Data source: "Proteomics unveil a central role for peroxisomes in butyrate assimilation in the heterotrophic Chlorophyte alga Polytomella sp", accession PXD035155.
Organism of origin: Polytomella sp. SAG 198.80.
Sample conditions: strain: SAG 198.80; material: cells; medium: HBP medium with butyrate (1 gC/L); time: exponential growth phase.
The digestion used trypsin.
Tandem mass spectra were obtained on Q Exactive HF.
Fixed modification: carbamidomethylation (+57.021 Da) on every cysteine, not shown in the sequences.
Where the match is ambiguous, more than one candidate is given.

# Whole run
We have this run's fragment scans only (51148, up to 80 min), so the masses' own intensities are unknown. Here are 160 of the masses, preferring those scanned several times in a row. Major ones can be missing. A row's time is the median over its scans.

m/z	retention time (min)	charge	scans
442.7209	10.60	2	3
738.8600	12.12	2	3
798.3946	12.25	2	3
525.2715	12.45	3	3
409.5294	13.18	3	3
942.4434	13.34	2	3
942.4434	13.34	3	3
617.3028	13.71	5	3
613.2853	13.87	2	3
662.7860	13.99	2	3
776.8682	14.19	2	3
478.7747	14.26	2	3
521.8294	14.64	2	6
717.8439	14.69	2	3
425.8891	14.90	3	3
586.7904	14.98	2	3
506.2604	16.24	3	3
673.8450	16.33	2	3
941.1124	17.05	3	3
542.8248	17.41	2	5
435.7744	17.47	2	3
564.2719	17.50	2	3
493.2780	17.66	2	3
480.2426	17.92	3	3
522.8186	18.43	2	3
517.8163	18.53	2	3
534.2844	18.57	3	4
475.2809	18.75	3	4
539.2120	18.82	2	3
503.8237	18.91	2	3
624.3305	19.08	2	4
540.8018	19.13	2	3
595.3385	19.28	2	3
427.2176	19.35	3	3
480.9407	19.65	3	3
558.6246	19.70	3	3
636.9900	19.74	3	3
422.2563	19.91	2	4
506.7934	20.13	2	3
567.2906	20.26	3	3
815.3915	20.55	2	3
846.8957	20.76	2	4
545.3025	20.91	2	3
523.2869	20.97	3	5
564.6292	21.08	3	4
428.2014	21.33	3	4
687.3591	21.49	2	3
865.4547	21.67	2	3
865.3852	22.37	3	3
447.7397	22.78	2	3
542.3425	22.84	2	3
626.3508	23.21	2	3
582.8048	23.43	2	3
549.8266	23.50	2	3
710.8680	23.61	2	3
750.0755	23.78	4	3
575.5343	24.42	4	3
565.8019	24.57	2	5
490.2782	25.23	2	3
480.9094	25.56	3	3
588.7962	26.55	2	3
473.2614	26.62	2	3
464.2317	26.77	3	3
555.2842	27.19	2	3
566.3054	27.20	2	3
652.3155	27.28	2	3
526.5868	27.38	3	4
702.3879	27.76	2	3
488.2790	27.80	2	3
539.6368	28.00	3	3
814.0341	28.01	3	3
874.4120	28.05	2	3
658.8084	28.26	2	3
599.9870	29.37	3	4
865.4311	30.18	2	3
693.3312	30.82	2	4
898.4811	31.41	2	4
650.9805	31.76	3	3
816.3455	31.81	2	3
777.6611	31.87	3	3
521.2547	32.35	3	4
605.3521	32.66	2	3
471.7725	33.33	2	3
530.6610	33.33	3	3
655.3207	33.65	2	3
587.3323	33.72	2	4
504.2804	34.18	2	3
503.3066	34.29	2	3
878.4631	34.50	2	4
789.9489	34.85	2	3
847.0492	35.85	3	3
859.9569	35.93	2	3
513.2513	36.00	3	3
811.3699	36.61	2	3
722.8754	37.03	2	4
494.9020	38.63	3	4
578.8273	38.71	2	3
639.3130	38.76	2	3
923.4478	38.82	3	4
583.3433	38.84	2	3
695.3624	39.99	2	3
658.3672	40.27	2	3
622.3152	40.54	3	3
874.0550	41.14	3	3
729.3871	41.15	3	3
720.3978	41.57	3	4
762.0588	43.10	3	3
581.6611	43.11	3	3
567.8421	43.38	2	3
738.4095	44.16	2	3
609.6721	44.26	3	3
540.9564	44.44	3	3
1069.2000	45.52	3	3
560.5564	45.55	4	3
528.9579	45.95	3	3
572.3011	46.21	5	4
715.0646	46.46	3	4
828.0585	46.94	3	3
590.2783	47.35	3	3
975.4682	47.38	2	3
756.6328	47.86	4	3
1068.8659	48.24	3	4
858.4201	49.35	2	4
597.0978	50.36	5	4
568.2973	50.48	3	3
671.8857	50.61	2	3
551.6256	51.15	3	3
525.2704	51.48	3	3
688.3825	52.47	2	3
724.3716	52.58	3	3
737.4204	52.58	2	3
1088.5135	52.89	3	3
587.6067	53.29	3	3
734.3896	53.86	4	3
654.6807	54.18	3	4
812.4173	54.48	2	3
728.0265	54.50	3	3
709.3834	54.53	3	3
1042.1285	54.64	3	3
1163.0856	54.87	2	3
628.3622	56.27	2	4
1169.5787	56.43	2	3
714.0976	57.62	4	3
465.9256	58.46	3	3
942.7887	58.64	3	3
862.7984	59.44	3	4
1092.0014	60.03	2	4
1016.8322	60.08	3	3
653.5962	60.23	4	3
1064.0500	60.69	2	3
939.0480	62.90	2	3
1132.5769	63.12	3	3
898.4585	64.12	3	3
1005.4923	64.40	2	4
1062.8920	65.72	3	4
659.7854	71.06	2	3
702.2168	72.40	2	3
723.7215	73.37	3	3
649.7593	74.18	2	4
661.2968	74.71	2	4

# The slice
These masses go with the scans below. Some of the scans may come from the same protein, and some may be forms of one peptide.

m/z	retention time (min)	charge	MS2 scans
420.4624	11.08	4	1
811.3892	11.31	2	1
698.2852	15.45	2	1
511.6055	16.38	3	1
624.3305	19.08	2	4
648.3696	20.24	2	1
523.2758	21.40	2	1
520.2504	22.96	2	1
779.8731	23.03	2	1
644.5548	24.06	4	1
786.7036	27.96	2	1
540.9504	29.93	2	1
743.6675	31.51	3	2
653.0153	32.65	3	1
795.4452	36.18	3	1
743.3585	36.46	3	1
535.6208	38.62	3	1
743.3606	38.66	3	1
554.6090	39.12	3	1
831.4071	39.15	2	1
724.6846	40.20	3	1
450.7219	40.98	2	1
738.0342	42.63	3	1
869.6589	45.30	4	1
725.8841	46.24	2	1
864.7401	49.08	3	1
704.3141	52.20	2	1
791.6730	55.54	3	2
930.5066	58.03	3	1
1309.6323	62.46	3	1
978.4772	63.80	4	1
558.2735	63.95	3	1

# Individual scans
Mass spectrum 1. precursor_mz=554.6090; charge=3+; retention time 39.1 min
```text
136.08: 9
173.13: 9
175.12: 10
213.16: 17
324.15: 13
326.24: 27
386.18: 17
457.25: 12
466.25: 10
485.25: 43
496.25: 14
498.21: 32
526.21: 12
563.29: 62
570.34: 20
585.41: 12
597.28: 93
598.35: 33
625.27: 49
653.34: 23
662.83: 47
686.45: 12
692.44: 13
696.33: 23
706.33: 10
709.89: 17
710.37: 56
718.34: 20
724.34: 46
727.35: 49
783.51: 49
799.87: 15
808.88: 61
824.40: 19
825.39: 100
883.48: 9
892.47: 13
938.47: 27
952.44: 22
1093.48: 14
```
Labelled peaks: immonium Y (136.08), y1 (175.12), VI internal (213.16), b2 (324.15), y3 (498.21), b4 (526.21), y4 (597.28), b5 (625.27), b11^2+ (662.83), b6-18 (706.33), y5 (710.37), b6 (724.34), y6 (825.39), y7 (938.47), b8 (952.44)
Sequence: WHSDVVIDIVCYR (almost certain, 99%)
From: 2-oxoglutarate dehydrogenase, mitochondrial (PPAR00522_LOCUS21743, A0A7S0YTI5, Polytomella parva)

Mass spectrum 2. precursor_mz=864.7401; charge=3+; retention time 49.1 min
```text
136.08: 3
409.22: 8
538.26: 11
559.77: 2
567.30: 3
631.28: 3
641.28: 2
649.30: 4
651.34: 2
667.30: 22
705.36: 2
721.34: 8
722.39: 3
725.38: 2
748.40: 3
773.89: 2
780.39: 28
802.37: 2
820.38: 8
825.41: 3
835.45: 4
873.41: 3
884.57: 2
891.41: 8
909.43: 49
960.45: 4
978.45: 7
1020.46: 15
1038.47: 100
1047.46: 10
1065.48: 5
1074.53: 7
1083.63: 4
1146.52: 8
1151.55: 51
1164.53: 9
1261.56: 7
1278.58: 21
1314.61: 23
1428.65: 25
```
Labelled peaks: immonium Y (136.08), y3 (409.22), y4 (538.26), y5-18 (649.30), y5 (667.30), b6 (705.36), b13^2+ (721.34), y6 (780.39), b7-18 (802.37), b7 (820.38), y7-18 (891.41), y7 (909.43), b9-18 (960.45), b9 (978.45), y8-18 (1020.46), y8 (1038.47), b10-18 (1047.46), b10 (1065.48), y9 (1151.55), b12-17 (1261.56), b12 (1278.58), y10 (1314.61), y11 (1428.65)
Sequence: LKDSFNDGTSVNYLEELEEAYR (almost certain, 99%)
From: 2-oxoglutarate dehydrogenase, mitochondrial (PPAR00522_LOCUS21743, A0A7S0YTI5, Polytomella parva)

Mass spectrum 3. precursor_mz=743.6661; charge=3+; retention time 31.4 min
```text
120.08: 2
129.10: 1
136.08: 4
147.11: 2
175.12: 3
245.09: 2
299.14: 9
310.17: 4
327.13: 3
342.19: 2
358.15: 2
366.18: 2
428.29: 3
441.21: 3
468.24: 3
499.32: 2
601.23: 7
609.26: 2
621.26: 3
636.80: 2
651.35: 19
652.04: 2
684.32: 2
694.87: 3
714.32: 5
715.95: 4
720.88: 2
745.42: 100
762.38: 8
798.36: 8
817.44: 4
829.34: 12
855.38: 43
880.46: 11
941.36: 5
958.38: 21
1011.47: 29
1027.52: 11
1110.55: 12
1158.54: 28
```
Labelled peaks: immonium F (120.08), y1-18 (129.10), immonium Y (136.08), y1 (147.11), y2 (310.17), b3 (358.15), y3 (441.21), b5 (601.23), y5 (651.35), b6 (714.32), y6-17 (762.38), b7 (829.34), y7 (880.46), b8-17 (941.36), b8 (958.38), y8 (1027.52)
Sequence: YGHNEIDEPM[Oxidation]FTQPLMYK (highly likely, 90%)
From: 2-oxoglutarate dehydrogenase, mitochondrial (PPAR00522_LOCUS21743, A0A7S0YTI5, Polytomella parva)

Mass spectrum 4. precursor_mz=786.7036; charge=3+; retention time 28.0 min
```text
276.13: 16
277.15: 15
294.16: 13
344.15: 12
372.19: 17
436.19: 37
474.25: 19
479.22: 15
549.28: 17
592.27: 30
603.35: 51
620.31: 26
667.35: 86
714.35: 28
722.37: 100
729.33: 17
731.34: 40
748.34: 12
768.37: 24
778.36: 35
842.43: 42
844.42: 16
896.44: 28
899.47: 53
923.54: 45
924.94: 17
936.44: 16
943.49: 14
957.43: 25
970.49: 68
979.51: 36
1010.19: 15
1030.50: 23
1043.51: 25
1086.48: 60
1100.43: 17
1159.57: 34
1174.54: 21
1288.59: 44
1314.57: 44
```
Labelled peaks: b8^2+ (479.22), b10^2+ (592.27), y5-64 (603.35), y5 (667.35), b6 (729.33), y6-17 (778.36), b7 (842.43), y7 (896.44), y15^2+ (936.44), b8 (957.43), y8-64 (979.51), y8 (1043.51), b9 (1086.48), y9 (1174.54), b11 (1314.57)
Sequence: KYGHNEIDEPMFTQPLM[Oxidation]YK via the M+1 peak (almost certain, 98%)
From: 2-oxoglutarate dehydrogenase, mitochondrial (PPAR00522_LOCUS21743, A0A7S0YTI5, Polytomella parva)

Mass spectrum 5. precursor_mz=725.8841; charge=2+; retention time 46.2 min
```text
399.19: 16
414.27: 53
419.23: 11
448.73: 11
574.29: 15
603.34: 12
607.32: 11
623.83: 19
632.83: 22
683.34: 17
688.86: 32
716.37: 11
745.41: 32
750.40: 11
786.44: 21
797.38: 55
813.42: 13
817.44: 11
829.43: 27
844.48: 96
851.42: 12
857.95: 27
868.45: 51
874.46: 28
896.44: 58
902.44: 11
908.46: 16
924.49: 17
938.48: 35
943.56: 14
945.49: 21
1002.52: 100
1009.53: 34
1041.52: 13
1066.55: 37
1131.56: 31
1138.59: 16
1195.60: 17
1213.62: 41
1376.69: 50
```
Labelled peaks: y4 (414.27), precursor-17^2+ (716.37), y7 (745.41), y8 (874.46), y9 (945.49), y10 (1002.52), y11 (1131.56)
Sequence: FGLEGAESMIPGIK via the M+2 peak (highly likely, 90%)
From: 2-oxoglutarate dehydrogenase, mitochondrial (PPAR00522_LOCUS21743, A0A7S0YTI5, Polytomella parva)

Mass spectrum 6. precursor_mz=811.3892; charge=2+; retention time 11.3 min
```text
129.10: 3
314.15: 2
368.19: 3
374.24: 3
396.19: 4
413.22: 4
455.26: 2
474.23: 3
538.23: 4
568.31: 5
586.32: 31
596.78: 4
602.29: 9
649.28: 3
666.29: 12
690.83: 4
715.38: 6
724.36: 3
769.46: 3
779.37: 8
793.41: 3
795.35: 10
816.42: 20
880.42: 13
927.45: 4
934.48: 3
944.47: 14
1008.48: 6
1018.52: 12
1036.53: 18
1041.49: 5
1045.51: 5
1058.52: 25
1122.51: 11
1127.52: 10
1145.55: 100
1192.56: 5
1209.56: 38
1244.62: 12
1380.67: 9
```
Labelled peaks: b4 (314.15), b5-17 (396.19), b5 (413.22), y4-64 (474.23), y4 (538.23), y5-64 (602.29), y5 (666.29), y6-64 (715.38), y6 (779.37), y7-64 (816.42), y7 (880.42), y8 (1008.48), y9-64 (1058.52), y10-64 (1145.55), y10 (1209.56), y11-64 (1244.62)
Sequence: GAANVSNQTIQESM[Oxidation]R (almost certain, 99%)
From: 2-oxoglutarate dehydrogenase, mitochondrial (PPAR00522_LOCUS21743, A0A7S0YTI5, Polytomella parva)

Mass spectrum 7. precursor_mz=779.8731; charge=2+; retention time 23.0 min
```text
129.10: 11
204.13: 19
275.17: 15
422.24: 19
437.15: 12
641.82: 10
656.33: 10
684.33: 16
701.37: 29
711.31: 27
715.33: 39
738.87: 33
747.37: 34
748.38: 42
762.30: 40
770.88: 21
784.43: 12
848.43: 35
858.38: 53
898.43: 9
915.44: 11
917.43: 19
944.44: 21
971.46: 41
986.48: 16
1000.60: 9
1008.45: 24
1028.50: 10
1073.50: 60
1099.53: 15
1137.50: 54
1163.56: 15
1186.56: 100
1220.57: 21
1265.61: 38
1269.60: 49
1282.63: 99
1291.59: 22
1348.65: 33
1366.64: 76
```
Labelled peaks: y1-18 (129.10), y2 (204.13), y3 (275.17), y4 (422.24), FCE internal (437.15), b6-17 (684.33), b6 (701.37), y6 (711.31), b7 (848.43), y7 (858.38), y8 (971.46), b8 (1008.45), y9 (1099.53), b9 (1137.50), y10 (1186.56), b10-64 (1220.57), y11-64 (1269.60), y12-64 (1366.64)
Sequence: KPM[Oxidation]SQIFCEFAGK (almost certain, 99%)
From: 2-oxoglutarate dehydrogenase, mitochondrial (PPAR00522_LOCUS21743, A0A7S0YTI5, Polytomella parva)

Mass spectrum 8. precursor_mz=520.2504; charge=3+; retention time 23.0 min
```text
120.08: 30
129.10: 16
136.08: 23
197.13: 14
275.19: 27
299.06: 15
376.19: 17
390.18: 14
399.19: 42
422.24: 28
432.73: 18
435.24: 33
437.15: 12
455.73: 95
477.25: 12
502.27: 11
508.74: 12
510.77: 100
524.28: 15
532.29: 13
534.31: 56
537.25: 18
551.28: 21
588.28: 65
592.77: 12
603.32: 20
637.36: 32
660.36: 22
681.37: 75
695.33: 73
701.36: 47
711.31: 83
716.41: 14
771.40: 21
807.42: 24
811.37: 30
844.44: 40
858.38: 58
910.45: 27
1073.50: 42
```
The same neutral mass as scan 7, in a different charge state and at about the same time. Shared peaks include scan 7's b6, y4, y6 and y7.
Labelled peaks: immonium F (120.08), y1-18 (129.10), y4 (422.24), FCE internal (437.15), b5-64 (524.28), y5 (551.28), b5 (588.28), b6-64 (637.36), b6 (701.36), y6 (711.31), y7 (858.38)
Sequence: KPM[Oxidation]SQIFCEFAGK (highly likely, 90%)
From: 2-oxoglutarate dehydrogenase, mitochondrial (PPAR00522_LOCUS21743, A0A7S0YTI5, Polytomella parva)
Probable co-eluting peptide: QLIEGGDYFVCKK/3 at m/z 519.60, with y4 (534.31), y5 (681.37), y6 (844.44), y9 (1073.50)

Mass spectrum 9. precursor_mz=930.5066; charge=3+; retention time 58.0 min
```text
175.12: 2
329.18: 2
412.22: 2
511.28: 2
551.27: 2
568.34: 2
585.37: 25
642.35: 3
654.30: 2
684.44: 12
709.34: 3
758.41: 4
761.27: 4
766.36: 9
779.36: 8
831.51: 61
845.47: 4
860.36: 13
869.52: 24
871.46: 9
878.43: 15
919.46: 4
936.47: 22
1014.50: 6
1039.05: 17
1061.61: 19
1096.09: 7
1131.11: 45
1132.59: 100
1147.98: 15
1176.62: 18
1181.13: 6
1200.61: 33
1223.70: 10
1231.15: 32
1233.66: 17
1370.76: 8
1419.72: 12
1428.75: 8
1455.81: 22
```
Labelled peaks: y1 (175.12), b3 (329.18), b4-18 (412.22), b5-18 (511.28), y5-17 (568.34), y5 (585.37), y6 (684.44), y7 (831.51), b8 (869.52), y19^2+ (1039.05), y9 (1061.61), y21^2+ (1131.11), b12 (1223.70), y23^2+ (1231.15), y11 (1233.66), b13 (1370.76), y13 (1419.72)
Sequence: SLQTVALRPSGIFGEGDMVFVPTLVR (highly likely, 90%)
From: 3-beta hydroxysteroid dehydrogenase/isomerase domain-containing protein (PPAR00522_LOCUS17047, A0A7S0VJY4, Polytomella parva)

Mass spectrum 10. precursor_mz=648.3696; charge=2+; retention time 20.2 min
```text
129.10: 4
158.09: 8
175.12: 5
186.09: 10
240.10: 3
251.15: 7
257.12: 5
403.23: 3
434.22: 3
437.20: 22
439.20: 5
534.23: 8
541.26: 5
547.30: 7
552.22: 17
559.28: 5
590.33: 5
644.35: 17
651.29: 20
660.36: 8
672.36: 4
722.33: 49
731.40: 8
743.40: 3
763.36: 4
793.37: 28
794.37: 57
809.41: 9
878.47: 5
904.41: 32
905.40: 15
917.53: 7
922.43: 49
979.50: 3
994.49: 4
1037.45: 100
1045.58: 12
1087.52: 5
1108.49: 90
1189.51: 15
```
Labelled peaks: y1-18 (129.10), b2 (251.15), b7 (809.41), y8 (917.53), y9 (1045.58)
Sequence: IHQSITEILNK (highly likely, 90%)
From: 2-oxoglutarate dehydrogenase, mitochondrial (PPAR00522_LOCUS21743, A0A7S0YTI5, Polytomella parva)

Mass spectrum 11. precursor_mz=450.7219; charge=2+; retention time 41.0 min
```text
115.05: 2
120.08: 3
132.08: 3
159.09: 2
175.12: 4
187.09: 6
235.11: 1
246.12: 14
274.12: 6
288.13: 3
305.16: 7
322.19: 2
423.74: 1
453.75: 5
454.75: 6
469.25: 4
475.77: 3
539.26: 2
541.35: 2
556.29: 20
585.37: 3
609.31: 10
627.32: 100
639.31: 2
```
Labelled peaks: immonium F (120.08), immonium W (159.09), y1 (175.12), SF internal (235.11), a2 (246.12), b2 (274.12), y2-17 (305.16), y2 (322.19), y3 (469.25), y4-17 (539.26), y4 (556.29), y5-18 (609.31), y5 (627.32)
Sequence: SWASFFR (almost certain, 99%)
From: 2-oxoglutarate dehydrogenase, mitochondrial (PPAR00522_LOCUS21743, A0A7S0YTI5, Polytomella parva)

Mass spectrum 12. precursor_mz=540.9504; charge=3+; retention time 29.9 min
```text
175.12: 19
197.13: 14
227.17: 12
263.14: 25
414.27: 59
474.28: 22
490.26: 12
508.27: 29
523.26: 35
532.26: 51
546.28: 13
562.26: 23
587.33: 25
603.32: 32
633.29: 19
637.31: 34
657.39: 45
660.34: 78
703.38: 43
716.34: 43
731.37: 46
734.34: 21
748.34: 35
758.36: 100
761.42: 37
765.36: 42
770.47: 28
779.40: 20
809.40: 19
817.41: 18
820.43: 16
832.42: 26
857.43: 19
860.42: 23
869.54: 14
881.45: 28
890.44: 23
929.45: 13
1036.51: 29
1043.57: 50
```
Labelled peaks: y4 (414.27), b4 (474.28), b5 (603.32), b6 (660.34), y7 (761.42), b8 (860.42), b9-18 (929.45)
Sequence: RFGLEGAESM[Oxidation]IPGIK (highly likely, 90%)
From: 2-oxoglutarate dehydrogenase, mitochondrial (PPAR00522_LOCUS21743, A0A7S0YTI5, Polytomella parva)

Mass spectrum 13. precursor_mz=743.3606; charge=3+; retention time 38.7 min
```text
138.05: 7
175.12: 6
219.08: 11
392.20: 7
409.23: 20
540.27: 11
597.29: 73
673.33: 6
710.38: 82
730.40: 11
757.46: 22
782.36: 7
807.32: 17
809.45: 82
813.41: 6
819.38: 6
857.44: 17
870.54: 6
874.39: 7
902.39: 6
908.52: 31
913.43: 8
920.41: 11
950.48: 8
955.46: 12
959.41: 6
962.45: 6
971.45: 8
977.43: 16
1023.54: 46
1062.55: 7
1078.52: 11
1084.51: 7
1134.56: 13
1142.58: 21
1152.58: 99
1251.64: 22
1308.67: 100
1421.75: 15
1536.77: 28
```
Labelled peaks: y1 (175.12), b2 (219.08), y3-17 (392.20), y3 (409.23), y4 (540.27), y5 (597.29), y6 (710.38), b8 (807.32), y7 (809.45), b9-18 (902.39), y8 (908.52), b10-64 (913.43), b9 (920.41), b10-18 (959.41), b10 (977.43), y9 (1023.54), y10-18 (1134.56), y10 (1152.58), y11 (1251.64), y12 (1308.67), y13 (1421.75), y14 (1536.77)
Sequence: AM[Oxidation]IDSSADLGVEDVVIGMPHR (almost certain, 99%)
From: 2-oxoglutarate dehydrogenase, mitochondrial (PPAR00522_LOCUS21743, A0A7S0YTI5, Polytomella parva)

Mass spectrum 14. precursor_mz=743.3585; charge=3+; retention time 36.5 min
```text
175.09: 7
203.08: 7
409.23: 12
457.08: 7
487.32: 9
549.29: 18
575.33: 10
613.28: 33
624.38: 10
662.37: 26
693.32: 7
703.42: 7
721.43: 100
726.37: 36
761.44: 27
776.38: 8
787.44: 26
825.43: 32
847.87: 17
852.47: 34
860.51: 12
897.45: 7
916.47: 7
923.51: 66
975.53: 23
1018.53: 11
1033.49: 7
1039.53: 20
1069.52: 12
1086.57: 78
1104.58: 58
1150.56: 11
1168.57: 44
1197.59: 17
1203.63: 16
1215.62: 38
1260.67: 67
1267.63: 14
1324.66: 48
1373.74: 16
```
Labelled peaks: a2 (175.09), b2 (203.08), y3 (409.23), y5-64 (549.29), y5 (613.28), y6-64 (662.37), y6 (726.37), y7-64 (761.44), y7 (825.43), y9-64 (975.53), y9 (1039.53), y10-64 (1104.58), y10-18 (1150.56), y10 (1168.57), y12-64 (1260.67), y11 (1267.63), y12 (1324.66), y13-64 (1373.74)
Sequence: AMIDSSADLGVEDVVIGM[Oxidation]PHR (highly likely, 90%)
From: 2-oxoglutarate dehydrogenase, mitochondrial (PPAR00522_LOCUS21743, A0A7S0YTI5, Polytomella parva)

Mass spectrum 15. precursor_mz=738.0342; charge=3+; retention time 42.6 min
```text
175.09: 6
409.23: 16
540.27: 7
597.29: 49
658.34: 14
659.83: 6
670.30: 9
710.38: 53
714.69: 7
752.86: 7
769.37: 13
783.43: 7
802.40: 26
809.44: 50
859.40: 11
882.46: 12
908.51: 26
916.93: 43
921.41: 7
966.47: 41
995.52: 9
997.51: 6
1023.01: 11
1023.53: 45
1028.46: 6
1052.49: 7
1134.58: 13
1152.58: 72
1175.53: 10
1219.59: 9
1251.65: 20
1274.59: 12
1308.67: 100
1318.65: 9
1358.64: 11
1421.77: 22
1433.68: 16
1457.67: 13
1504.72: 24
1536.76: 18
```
Relative to scan 14, the neutral mass is about 15.97 Da lighter. The peaks in common include that scan's y3. Shifted by that mass: scan 14's y7 to 809.44, y9 to 1023.53, y10 to 1152.58, y11 to 1251.65, y12 to 1308.67.
Labelled peaks: a2 (175.09), y3 (409.23), y4 (540.27), y5 (597.29), y6 (710.38), y7 (809.44), y8 (908.51), y9 (1023.53), y10-18 (1134.58), y10 (1152.58), y11 (1251.65), y12 (1308.67)
Sequence: AMIDSSADLGVEDVVIGMPHR (highly likely, 90%)
From: 2-oxoglutarate dehydrogenase, mitochondrial (PPAR00522_LOCUS21743, A0A7S0YTI5, Polytomella parva)
Probable co-eluting peptide: APLVNDVADVEREFPGELDK/3 at m/z 738.38, with y6 (658.34), y10 (1219.59), y11 (1318.65), y13 (1504.72)

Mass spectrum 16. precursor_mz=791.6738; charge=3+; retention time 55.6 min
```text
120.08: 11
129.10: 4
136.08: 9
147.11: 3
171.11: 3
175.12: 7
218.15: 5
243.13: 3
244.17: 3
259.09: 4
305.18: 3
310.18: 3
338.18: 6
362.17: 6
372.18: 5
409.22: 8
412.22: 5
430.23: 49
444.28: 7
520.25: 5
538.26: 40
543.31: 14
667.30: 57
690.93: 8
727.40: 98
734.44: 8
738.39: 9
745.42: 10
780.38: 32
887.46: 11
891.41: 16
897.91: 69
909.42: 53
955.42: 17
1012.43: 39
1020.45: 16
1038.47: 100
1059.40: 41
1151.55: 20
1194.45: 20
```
Relative to scan 2, this peptide measures about 219.20 Da lighter. Shared peaks include that scan's y3, y4, y5, y6, y7, y8 and y9. Shifted by that mass: that scan's b12 to 1059.40 (b10 here).
Labelled peaks: immonium F (120.08), immonium Y (136.08), y1 (175.12), LE internal (243.13), EE internal (259.09), y2 (338.18), y3 (409.22), y4-18 (520.25), y4 (538.26), y5 (667.30), y6 (780.38), y7-18 (891.41), y7 (909.42), y16^2+ (955.42), y17^2+ (1012.43), y8-18 (1020.45), y8 (1038.47), b10 (1059.40), y9 (1151.55)
Sequence: DSFNDGTSVNYLEELEEAYR plus a sodium ion in place of a proton (+21.982 Da), site not determined (highly likely, 90%)
From: 2-oxoglutarate dehydrogenase, mitochondrial (PPAR00522_LOCUS21743, A0A7S0YTI5, Polytomella parva)

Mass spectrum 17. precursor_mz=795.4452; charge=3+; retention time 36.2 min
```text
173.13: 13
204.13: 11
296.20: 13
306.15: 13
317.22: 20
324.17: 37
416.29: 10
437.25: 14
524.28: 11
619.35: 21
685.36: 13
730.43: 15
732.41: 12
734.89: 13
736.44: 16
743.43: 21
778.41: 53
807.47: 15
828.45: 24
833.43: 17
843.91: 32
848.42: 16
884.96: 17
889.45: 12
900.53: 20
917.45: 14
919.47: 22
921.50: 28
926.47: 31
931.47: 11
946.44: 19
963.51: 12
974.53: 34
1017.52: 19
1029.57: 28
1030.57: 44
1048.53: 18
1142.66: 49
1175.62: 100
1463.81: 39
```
Labelled peaks: y2 (204.13), b3-18 (306.15), y3 (317.22), b3 (324.17), y4 (416.29), b4 (437.25), b5 (524.28), b6-18 (619.35), y7 (730.43), y14^2+ (732.41), b7 (736.44), b15^2+ (778.41), b8 (807.47), b17^2+ (884.96), y9 (900.53), b9 (921.50), b18-18^2+ (926.47), y19^2+ (974.53), y10 (1029.57), y11 (1142.66), y14 (1463.81)
Sequence: SVHLSLVANPSHLEAVNTVVLGK (almost certain, 99%)
From: 2-oxoglutarate dehydrogenase, mitochondrial (PPAR00522_LOCUS21743, A0A7S0YTI5, Polytomella parva)

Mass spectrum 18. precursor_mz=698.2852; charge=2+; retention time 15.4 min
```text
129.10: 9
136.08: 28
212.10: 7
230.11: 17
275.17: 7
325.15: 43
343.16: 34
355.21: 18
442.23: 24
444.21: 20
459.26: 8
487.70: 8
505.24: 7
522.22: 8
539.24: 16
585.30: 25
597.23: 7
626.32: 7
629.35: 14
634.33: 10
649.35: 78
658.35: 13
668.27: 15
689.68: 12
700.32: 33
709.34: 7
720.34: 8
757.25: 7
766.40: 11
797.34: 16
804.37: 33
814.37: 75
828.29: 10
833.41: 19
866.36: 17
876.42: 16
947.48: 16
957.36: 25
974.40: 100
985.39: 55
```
Labelled peaks: y1-18 (129.10), immonium Y (136.08), y3 (355.21), y8^2+ (487.70), y5 (585.30), y6 (700.32), y7-17 (797.34), y7 (814.37), y8-17 (957.36), y8 (974.40)
Sequence: [Gln->pyro-Glu]-QFYCNDTEHAK (almost certain, 99%)
From: 2-oxoglutarate dehydrogenase, mitochondrial (PPAR00522_LOCUS21743, A0A7S0YTI5, Polytomella parva)

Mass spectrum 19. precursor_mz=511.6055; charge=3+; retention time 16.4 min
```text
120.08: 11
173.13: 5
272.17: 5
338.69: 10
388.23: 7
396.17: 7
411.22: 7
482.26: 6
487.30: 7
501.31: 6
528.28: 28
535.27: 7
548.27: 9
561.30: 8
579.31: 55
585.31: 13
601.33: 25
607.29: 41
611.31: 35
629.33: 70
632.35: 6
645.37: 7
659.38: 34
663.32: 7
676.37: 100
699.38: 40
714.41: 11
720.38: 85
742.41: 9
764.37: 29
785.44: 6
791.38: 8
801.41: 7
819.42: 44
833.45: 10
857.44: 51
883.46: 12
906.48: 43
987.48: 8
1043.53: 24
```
Labelled peaks: y6^2+ (338.69), y3 (411.22), y4 (482.26), b4 (528.28), y5-18 (561.30), y5 (579.31), a5 (601.33), b5-18 (611.31), b5 (629.33), y6 (676.37), a6 (714.41), b6 (742.41), b7 (857.44)
Sequence: ERIETIDPPAYTK (almost certain, 99%)
From: 2-oxoglutarate dehydrogenase, mitochondrial (PPAR00522_LOCUS21743, A0A7S0YTI5, Polytomella parva)

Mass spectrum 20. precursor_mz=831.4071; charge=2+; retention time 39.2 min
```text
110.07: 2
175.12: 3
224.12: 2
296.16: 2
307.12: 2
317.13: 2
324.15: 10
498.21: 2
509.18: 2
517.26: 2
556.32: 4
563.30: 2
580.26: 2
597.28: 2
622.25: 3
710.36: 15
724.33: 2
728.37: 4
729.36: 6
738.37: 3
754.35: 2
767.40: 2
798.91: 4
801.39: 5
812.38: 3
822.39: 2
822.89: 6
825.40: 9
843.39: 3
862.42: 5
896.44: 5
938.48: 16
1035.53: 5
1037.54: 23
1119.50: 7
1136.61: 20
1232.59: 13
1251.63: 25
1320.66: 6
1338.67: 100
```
Same neutral mass as scan 1, at another charge and at about the same time. Shared peaks include scan 1's b2, b6, y1, y3, y4, y5, y6 and y7.
Labelled peaks: immonium H (110.07), y1 (175.12), a2 (296.16), b2 (324.15), y3 (498.21), y4-17 (580.26), y4 (597.28), y5 (710.36), b6 (724.33), y12-18^2+ (729.36), y12^2+ (738.37), precursor-18^2+ (822.39), precursor-17^2+ (822.89), y6 (825.40), y7 (938.48), y8 (1037.54), y9 (1136.61), y10 (1251.63), y11-18 (1320.66), y11 (1338.67)
Sequence: WHSDVVIDIVCYR (almost certain, 99%)
From: 2-oxoglutarate dehydrogenase, mitochondrial (PPAR00522_LOCUS21743, A0A7S0YTI5, Polytomella parva)

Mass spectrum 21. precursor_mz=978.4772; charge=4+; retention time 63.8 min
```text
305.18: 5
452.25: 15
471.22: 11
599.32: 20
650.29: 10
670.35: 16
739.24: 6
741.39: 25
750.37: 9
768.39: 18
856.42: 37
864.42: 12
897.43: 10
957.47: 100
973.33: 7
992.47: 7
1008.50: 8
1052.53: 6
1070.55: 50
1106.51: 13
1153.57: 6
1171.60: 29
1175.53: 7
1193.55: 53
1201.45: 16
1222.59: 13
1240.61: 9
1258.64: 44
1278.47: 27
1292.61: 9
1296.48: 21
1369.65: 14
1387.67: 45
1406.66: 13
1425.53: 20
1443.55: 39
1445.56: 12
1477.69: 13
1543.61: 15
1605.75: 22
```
Labelled peaks: y5 (650.29), b9-18 (856.42), y7 (864.42), y8 (992.47), y9 (1106.51), y10-18 (1175.53), y10 (1193.55), y24-18^2+ (1240.61), y11 (1292.61), y12 (1406.66), y13 (1477.69), y15 (1605.75)
Sequence: GISSEAISEAYSAFQQGVAPALQGAANVSNQTIQESMR (about even, 60%)
From: 2-oxoglutarate dehydrogenase, mitochondrial (PPAR00522_LOCUS21743, A0A7S0YTI5, Polytomella parva), if the peptide is right

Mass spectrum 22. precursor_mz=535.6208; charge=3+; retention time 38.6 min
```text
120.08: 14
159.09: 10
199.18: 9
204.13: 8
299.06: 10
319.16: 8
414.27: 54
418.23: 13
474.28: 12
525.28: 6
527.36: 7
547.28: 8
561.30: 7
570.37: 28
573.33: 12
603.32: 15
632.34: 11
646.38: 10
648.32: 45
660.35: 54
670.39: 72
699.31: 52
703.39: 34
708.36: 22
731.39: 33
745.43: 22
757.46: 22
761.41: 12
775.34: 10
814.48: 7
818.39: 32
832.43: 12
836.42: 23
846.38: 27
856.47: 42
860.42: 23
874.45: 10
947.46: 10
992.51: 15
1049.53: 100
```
Relative to scan 12, this peptide measures about 15.99 Da lighter. Shared peaks include that scan's b4, b5, b6, b8 and y4. Moved by the same mass: scan 12's y7 to 745.43.
Labelled peaks: immonium F (120.08), y4 (414.27), b4 (474.28), y5 (527.36), b5 (603.32), b6 (660.35), a7 (703.39), b7 (731.39), y7 (745.43), a8 (832.43), b8 (860.42), b9 (947.46)
Sequence: RFGLEGAESMIPGIK (almost certain, 99%)
From: 2-oxoglutarate dehydrogenase, mitochondrial (PPAR00522_LOCUS21743, A0A7S0YTI5, Polytomella parva)
Probable co-eluting peptide: LLLTLGGVQFEEKR/3 at m/z 534.98, with y4 (561.30), y5 (708.36), y6 (836.42), y8 (992.51), y9 (1049.53)

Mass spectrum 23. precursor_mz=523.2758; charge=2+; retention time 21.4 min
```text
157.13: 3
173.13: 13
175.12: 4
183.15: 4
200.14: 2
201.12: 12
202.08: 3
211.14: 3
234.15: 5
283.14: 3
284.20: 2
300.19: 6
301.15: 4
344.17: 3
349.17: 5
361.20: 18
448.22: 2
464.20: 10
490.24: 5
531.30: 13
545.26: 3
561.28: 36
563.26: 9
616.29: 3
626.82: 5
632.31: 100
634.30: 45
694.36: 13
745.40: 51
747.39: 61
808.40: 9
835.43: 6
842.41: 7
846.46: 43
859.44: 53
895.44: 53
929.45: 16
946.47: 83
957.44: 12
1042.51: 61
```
Labelled peaks: y1 (175.12), SN internal (202.08), b3-18 (283.14), b3 (301.15), y2-17 (344.17), y2 (361.20), y3 (490.24), y4 (561.28), y5 (632.31), y6 (745.40), y7-17 (842.41), y7 (859.44), y8-17 (929.45), y8 (946.47)
Sequence: VSNLAAEWR (almost certain, 99%)
From: 2-oxoglutarate dehydrogenase, mitochondrial (PPAR00522_LOCUS21743, A0A7S0YTI5, Polytomella parva)

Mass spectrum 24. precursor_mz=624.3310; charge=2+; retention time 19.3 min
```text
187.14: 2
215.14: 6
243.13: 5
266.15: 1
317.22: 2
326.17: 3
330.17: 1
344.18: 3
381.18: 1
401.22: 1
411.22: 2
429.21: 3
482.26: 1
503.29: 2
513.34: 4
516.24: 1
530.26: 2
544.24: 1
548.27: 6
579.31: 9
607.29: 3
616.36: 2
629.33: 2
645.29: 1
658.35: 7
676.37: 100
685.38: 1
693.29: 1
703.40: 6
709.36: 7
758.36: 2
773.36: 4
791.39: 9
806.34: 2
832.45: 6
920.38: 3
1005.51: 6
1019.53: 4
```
Compared with scan 19, the neutral mass is about 285.15 Da lighter. The peaks in common include that scan's y3, y4, y5 and y6. Shifted by that mass: scan 19's b4 to 243.13 (b2 here), b5 to 344.18 (b3 here).
Labelled peaks: a2 (215.14), b2 (243.13), PPA internal (266.15), b3-18 (326.17), TID internal (330.17), b3 (344.18), DPPA internal (381.18), y3 (411.22), PPAY internal (429.21), y4 (482.26), PPAYT internal (530.26), y5 (579.31), y6-18 (658.35), y6 (676.37), y7 (791.39)
Sequence: IETIDPPAYTK (almost certain, 99%)
From: 2-oxoglutarate dehydrogenase, mitochondrial (PPAR00522_LOCUS21743, A0A7S0YTI5, Polytomella parva)

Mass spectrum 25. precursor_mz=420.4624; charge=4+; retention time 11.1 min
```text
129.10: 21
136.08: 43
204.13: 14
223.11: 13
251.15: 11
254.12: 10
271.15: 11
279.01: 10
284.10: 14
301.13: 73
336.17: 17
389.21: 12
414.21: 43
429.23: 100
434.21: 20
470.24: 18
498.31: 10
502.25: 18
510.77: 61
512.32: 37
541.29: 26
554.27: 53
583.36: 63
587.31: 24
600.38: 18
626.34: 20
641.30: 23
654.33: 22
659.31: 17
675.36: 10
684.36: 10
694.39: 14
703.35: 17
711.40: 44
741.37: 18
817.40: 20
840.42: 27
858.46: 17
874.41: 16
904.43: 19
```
Labelled peaks: y1-18 (129.10), immonium Y (136.08), y2 (204.13), HL internal (251.15), b2 (301.13), y4 (389.21), b3 (414.21), y8^2+ (429.23), YNR internal (434.21), y9-17^2+ (502.25), y9^2+ (510.77), y10^2+ (554.27), y6 (587.31), b6-18 (641.30), b6 (659.31), y8-17 (840.42)
Sequence: YHLGTSYNRPTANGK (almost certain, 99%)
From: 2-oxoglutarate dehydrogenase, mitochondrial (PPAR00522_LOCUS21743, A0A7S0YTI5, Polytomella parva)

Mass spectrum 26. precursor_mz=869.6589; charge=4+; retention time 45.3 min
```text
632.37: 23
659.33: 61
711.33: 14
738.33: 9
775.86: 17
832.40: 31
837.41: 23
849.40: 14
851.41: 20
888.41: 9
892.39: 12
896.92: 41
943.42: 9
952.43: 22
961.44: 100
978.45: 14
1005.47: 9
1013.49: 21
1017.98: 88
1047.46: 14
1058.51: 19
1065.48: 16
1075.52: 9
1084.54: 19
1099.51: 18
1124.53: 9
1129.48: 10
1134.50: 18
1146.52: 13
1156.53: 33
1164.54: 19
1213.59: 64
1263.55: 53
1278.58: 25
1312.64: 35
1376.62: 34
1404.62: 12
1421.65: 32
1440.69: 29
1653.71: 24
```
Relative to scan 2, the neutral mass is about 883.41 Da heavier. Recurring here: scan 2's b9, b10 and b12. Moved by the same mass: that scan's y4 to 1421.65 (y12 here).
Labelled peaks: y6 (659.33), y12^2+ (711.33), y13^2+ (775.86), y14^2+ (832.40), y15-17^2+ (888.41), y15^2+ (896.92), y16-18^2+ (952.43), y16^2+ (961.44), b9 (978.45), y17^2+ (1017.98), b10-18 (1047.46), y9 (1058.51), b10 (1065.48), y18^2+ (1099.51), b11-18 (1146.52), y19^2+ (1156.53), b11 (1164.54), b12 (1278.58), y12-17 (1404.62), y12 (1421.65)
Sequence: LKDSFNDGTSVNYLEELEEAYRQDPNSVDK (highly likely, 90%)
From: 2-oxoglutarate dehydrogenase, mitochondrial (PPAR00522_LOCUS21743, A0A7S0YTI5, Polytomella parva)

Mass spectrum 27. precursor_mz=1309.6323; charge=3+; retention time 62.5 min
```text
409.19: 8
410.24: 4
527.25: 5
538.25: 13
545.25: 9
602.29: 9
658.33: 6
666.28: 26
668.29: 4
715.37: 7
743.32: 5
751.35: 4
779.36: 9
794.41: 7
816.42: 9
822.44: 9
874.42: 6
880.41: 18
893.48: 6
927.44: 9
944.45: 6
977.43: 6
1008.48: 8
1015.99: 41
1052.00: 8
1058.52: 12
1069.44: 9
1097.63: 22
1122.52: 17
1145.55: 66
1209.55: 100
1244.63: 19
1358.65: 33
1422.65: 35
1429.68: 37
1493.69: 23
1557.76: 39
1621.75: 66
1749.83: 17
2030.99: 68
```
Relative to scan 6, this peptide measures about 2305.11 Da heavier. Shared peaks include that scan's y5, y6, y7, y8 and y10.
Labelled peaks: y3 (409.19), PALQ internal (410.24), b6-18 (527.25), b6 (545.25), y5-64 (602.29), b7 (658.33), y5 (666.28), y6-64 (715.37), y6 (779.36), y7-64 (816.42), b9 (874.42), y7 (880.41), b10-18 (927.44), y8 (1008.48), y19^2+ (1015.99), y9-64 (1058.52), y9 (1122.52), y10-64 (1145.55), y10 (1209.55), y12-64 (1358.65), y12 (1422.65), y13 (1493.69), y15-64 (1557.76), y15 (1621.75), y16 (1749.83), y19 (2030.99)
Sequence: GISSEAISEAYSAFQQGVAPALQGAANVSNQTIQESM[Oxidation]R (highly likely, 90%)
From: 2-oxoglutarate dehydrogenase, mitochondrial (PPAR00522_LOCUS21743, A0A7S0YTI5, Polytomella parva)

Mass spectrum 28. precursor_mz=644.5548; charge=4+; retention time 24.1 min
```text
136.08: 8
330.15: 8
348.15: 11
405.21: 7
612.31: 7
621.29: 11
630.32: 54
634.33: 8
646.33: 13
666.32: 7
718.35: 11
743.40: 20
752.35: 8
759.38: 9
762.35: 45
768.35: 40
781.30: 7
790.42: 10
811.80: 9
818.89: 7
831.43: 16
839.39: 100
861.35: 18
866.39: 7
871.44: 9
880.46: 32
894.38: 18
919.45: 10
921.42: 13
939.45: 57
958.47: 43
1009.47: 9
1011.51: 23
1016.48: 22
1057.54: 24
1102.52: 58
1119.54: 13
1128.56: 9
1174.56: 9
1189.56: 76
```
Labelled peaks: immonium Y (136.08), y5-18 (612.31), y5 (630.32), y6 (743.40), y12^2+ (762.35), y13^2+ (818.89), y7 (880.46), b8-18 (921.42), y8 (1011.51), y9 (1174.56)
Sequence: LKETYCGSIGYEYMHIPDRDK (highly likely, 90%)
From: 2-oxoglutarate dehydrogenase, mitochondrial (PPAR00522_LOCUS21743, A0A7S0YTI5, Polytomella parva)

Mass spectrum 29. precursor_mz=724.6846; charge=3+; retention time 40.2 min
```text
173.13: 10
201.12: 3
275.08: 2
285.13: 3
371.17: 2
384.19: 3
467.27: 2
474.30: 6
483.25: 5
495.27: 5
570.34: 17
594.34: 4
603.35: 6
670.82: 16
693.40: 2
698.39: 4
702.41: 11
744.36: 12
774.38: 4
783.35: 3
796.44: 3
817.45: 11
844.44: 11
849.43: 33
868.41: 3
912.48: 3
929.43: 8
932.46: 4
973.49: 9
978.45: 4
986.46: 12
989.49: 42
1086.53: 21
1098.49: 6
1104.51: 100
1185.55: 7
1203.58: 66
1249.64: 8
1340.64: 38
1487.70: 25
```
Labelled peaks: a2 (173.13), b2 (201.12), NC internal (275.08), FH internal (285.13), CPI internal (371.17), y4 (474.30), PIFH internal (495.27), PIFHV internal (594.34), y5 (603.35), y12^2+ (670.82), y6 (702.41), y13^2+ (744.36), y7 (817.45), y15^2+ (849.43), y16^2+ (929.43), y8 (932.46), y17^2+ (986.46), y9 (989.49), y10 (1104.51), y11 (1203.58), y12 (1340.64), y13 (1487.70)
Sequence: SLNCPIFHVN[Deamidated]GDDVESVIR (almost certain, 99%)
From: 2-oxoglutarate dehydrogenase, mitochondrial (PPAR00522_LOCUS21743, A0A7S0YTI5, Polytomella parva)

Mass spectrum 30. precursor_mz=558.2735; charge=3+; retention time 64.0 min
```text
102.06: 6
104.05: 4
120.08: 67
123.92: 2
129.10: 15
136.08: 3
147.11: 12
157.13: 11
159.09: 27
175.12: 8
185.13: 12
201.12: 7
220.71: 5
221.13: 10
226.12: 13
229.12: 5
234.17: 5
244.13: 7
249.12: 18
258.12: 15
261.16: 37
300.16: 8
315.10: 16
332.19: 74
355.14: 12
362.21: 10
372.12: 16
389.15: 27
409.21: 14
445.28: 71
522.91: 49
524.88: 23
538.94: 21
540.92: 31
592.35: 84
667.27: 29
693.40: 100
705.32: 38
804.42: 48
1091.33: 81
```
Labelled peaks: immonium E (102.06), immonium M (104.05), immonium F (120.08), y1-18 (129.10), y1 (147.11), a2 (157.13), immonium W (159.09), b2 (185.13), TF-28 internal (221.13), y2-17 (244.13), TF internal (249.12), AW internal (258.12), y2 (261.16), y3 (332.19), TFL internal (362.21), WSD internal (389.15), y4 (445.28), y5 (592.35), y6 (693.40), y7-18 (804.42)
Sequence: IAWSDMFETFLANK (almost certain, 99%)
From: 2-oxoglutarate dehydrogenase, mitochondrial (PPAR00522_LOCUS21743, A0A7S0YTI5, Polytomella parva)

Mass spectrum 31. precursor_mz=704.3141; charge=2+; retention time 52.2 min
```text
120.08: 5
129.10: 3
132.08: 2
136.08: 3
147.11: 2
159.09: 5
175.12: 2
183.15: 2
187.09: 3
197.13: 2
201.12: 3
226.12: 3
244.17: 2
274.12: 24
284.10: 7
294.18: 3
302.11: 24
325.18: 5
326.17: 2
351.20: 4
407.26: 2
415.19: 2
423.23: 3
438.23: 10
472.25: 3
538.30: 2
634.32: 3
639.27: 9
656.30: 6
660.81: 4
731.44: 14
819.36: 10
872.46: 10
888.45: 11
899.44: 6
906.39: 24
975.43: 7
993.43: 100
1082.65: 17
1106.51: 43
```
Labelled peaks: immonium F (120.08), y1-18 (129.10), immonium Y (136.08), y1 (147.11), immonium W (159.09), LS internal (201.12), a2 (274.12), b2-18 (284.10), y2 (294.18), b2 (302.11), y3 (351.20), b3 (415.19), y4 (438.23), y5-17 (639.27), y5 (656.30), y6 (819.36), y7 (906.39), y8-18 (975.43), y8 (993.43), y9 (1106.51)
Sequence: DWLSSYW[Dioxidation]SGFK (highly likely, 90%)
From: 2-oxoglutarate dehydrogenase, mitochondrial (PPAR00522_LOCUS21743, A0A7S0YTI5, Polytomella parva)

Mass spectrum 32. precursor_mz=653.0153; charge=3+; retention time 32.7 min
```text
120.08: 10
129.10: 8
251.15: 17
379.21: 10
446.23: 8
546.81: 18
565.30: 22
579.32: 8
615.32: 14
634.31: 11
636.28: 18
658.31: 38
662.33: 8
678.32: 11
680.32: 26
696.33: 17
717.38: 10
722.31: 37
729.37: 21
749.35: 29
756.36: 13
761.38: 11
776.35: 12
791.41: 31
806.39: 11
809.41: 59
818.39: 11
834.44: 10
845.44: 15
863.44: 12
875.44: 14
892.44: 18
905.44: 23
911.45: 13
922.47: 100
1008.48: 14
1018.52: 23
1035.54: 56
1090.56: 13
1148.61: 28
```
Labelled peaks: immonium F (120.08), y1-18 (129.10), b2 (251.15), b3 (379.21), y5 (565.30), b5 (579.32), y16^3+ (615.32), y6 (680.32), b7-18 (791.41), b7 (809.41), y15-17^2+ (845.44), y8-17 (905.44), y8 (922.47), y9-17 (1018.52), y9 (1035.54)
Sequence: IHQSITEILNKDFEAAK (almost certain, 99%)
From: 2-oxoglutarate dehydrogenase, mitochondrial (PPAR00522_LOCUS21743, A0A7S0YTI5, Polytomella parva)

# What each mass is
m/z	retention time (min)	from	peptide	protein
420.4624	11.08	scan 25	YHLGTSYNRPTANGK	2-oxoglutarate dehydrogenase, mitochondrial (A0A7S0YTI5)
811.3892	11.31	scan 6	GAANVSNQTIQESM[Oxidation]R	2-oxoglutarate dehydrogenase, mitochondrial (A0A7S0YTI5)
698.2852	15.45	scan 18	[Gln->pyro-Glu]-QFYCNDTEHAK	2-oxoglutarate dehydrogenase, mitochondrial (A0A7S0YTI5)
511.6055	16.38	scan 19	ERIETIDPPAYTK	2-oxoglutarate dehydrogenase, mitochondrial (A0A7S0YTI5)
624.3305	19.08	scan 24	IETIDPPAYTK	2-oxoglutarate dehydrogenase, mitochondrial (A0A7S0YTI5)
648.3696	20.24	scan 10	IHQSITEILNK	2-oxoglutarate dehydrogenase, mitochondrial (A0A7S0YTI5)
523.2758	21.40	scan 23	VSNLAAEWR	2-oxoglutarate dehydrogenase, mitochondrial (A0A7S0YTI5)
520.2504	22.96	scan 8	KPM[Oxidation]SQIFCEFAGK	2-oxoglutarate dehydrogenase, mitochondrial (A0A7S0YTI5)
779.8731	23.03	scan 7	KPM[Oxidation]SQIFCEFAGK	2-oxoglutarate dehydrogenase, mitochondrial (A0A7S0YTI5)
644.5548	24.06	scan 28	LKETYCGSIGYEYMHIPDRDK	2-oxoglutarate dehydrogenase, mitochondrial (A0A7S0YTI5)
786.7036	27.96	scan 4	KYGHNEIDEPMFTQPLM[Oxidation]YK via the M+1 peak	2-oxoglutarate dehydrogenase, mitochondrial (A0A7S0YTI5)
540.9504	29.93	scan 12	RFGLEGAESM[Oxidation]IPGIK	2-oxoglutarate dehydrogenase, mitochondrial (A0A7S0YTI5)
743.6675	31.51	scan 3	YGHNEIDEPM[Oxidation]FTQPLMYK	2-oxoglutarate dehydrogenase, mitochondrial (A0A7S0YTI5)
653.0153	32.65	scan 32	IHQSITEILNKDFEAAK	2-oxoglutarate dehydrogenase, mitochondrial (A0A7S0YTI5)
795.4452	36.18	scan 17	SVHLSLVANPSHLEAVNTVVLGK	2-oxoglutarate dehydrogenase, mitochondrial (A0A7S0YTI5)
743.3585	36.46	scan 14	AMIDSSADLGVEDVVIGM[Oxidation]PHR	2-oxoglutarate dehydrogenase, mitochondrial (A0A7S0YTI5)
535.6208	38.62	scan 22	RFGLEGAESMIPGIK	2-oxoglutarate dehydrogenase, mitochondrial (A0A7S0YTI5)
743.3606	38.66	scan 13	AM[Oxidation]IDSSADLGVEDVVIGMPHR	2-oxoglutarate dehydrogenase, mitochondrial (A0A7S0YTI5)
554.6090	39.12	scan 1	WHSDVVIDIVCYR	2-oxoglutarate dehydrogenase, mitochondrial (A0A7S0YTI5)
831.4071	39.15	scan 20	WHSDVVIDIVCYR	2-oxoglutarate dehydrogenase, mitochondrial (A0A7S0YTI5)
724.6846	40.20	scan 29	SLNCPIFHVN[Deamidated]GDDVESVIR	2-oxoglutarate dehydrogenase, mitochondrial (A0A7S0YTI5)
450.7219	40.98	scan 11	SWASFFR	2-oxoglutarate dehydrogenase, mitochondrial (A0A7S0YTI5)
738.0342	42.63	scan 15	AMIDSSADLGVEDVVIGMPHR	2-oxoglutarate dehydrogenase, mitochondrial (A0A7S0YTI5)
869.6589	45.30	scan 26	LKDSFNDGTSVNYLEELEEAYRQDPNSVDK	2-oxoglutarate dehydrogenase, mitochondrial (A0A7S0YTI5)
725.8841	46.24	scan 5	FGLEGAESMIPGIK via the M+2 peak	2-oxoglutarate dehydrogenase, mitochondrial (A0A7S0YTI5)
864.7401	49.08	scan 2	LKDSFNDGTSVNYLEELEEAYR	2-oxoglutarate dehydrogenase, mitochondrial (A0A7S0YTI5)
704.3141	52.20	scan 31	DWLSSYW[Dioxidation]SGFK	2-oxoglutarate dehydrogenase, mitochondrial (A0A7S0YTI5)
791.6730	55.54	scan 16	DSFNDGTSVNYLEELEEAYR and a sodium ion in place of a proton (+21.982 Da), position not fixed by the fragments	2-oxoglutarate dehydrogenase, mitochondrial (A0A7S0YTI5)
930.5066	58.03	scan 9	SLQTVALRPSGIFGEGDMVFVPTLVR	3-beta hydroxysteroid dehydrogenase/isomerase domain-containing protein (A0A7S0VJY4)
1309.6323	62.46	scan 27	GISSEAISEAYSAFQQGVAPALQGAANVSNQTIQESM[Oxidation]R	2-oxoglutarate dehydrogenase, mitochondrial (A0A7S0YTI5)
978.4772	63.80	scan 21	GISSEAISEAYSAFQQGVAPALQGAANVSNQTIQESMR (uncertain)	2-oxoglutarate dehydrogenase, mitochondrial (A0A7S0YTI5), if the peptide is right
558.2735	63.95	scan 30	IAWSDMFETFLANK	2-oxoglutarate dehydrogenase, mitochondrial (A0A7S0YTI5)

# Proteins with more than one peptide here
- Scans 1, 2, 3, 4, 5, 6, 7, 8, 10, 11, 12, 13, 14, 15, 16, 17, 18, 19, 20, 22, 23, 24, 25, 26, 27, 28, 29, 30, 31 and 32: 25 peptides of 2-oxoglutarate dehydrogenase, mitochondrial (PPAR00522_LOCUS21743, A0A7S0YTI5, Polytomella parva). These scans cover residues 40-76, 81-118, 193-213, 219-231, 241-254, 260-295, 307-319, 336-373, 378-388, 453-480, 483-514, 544-560 and 568-578 of its 1027 residues. Scan 21 may belong here too.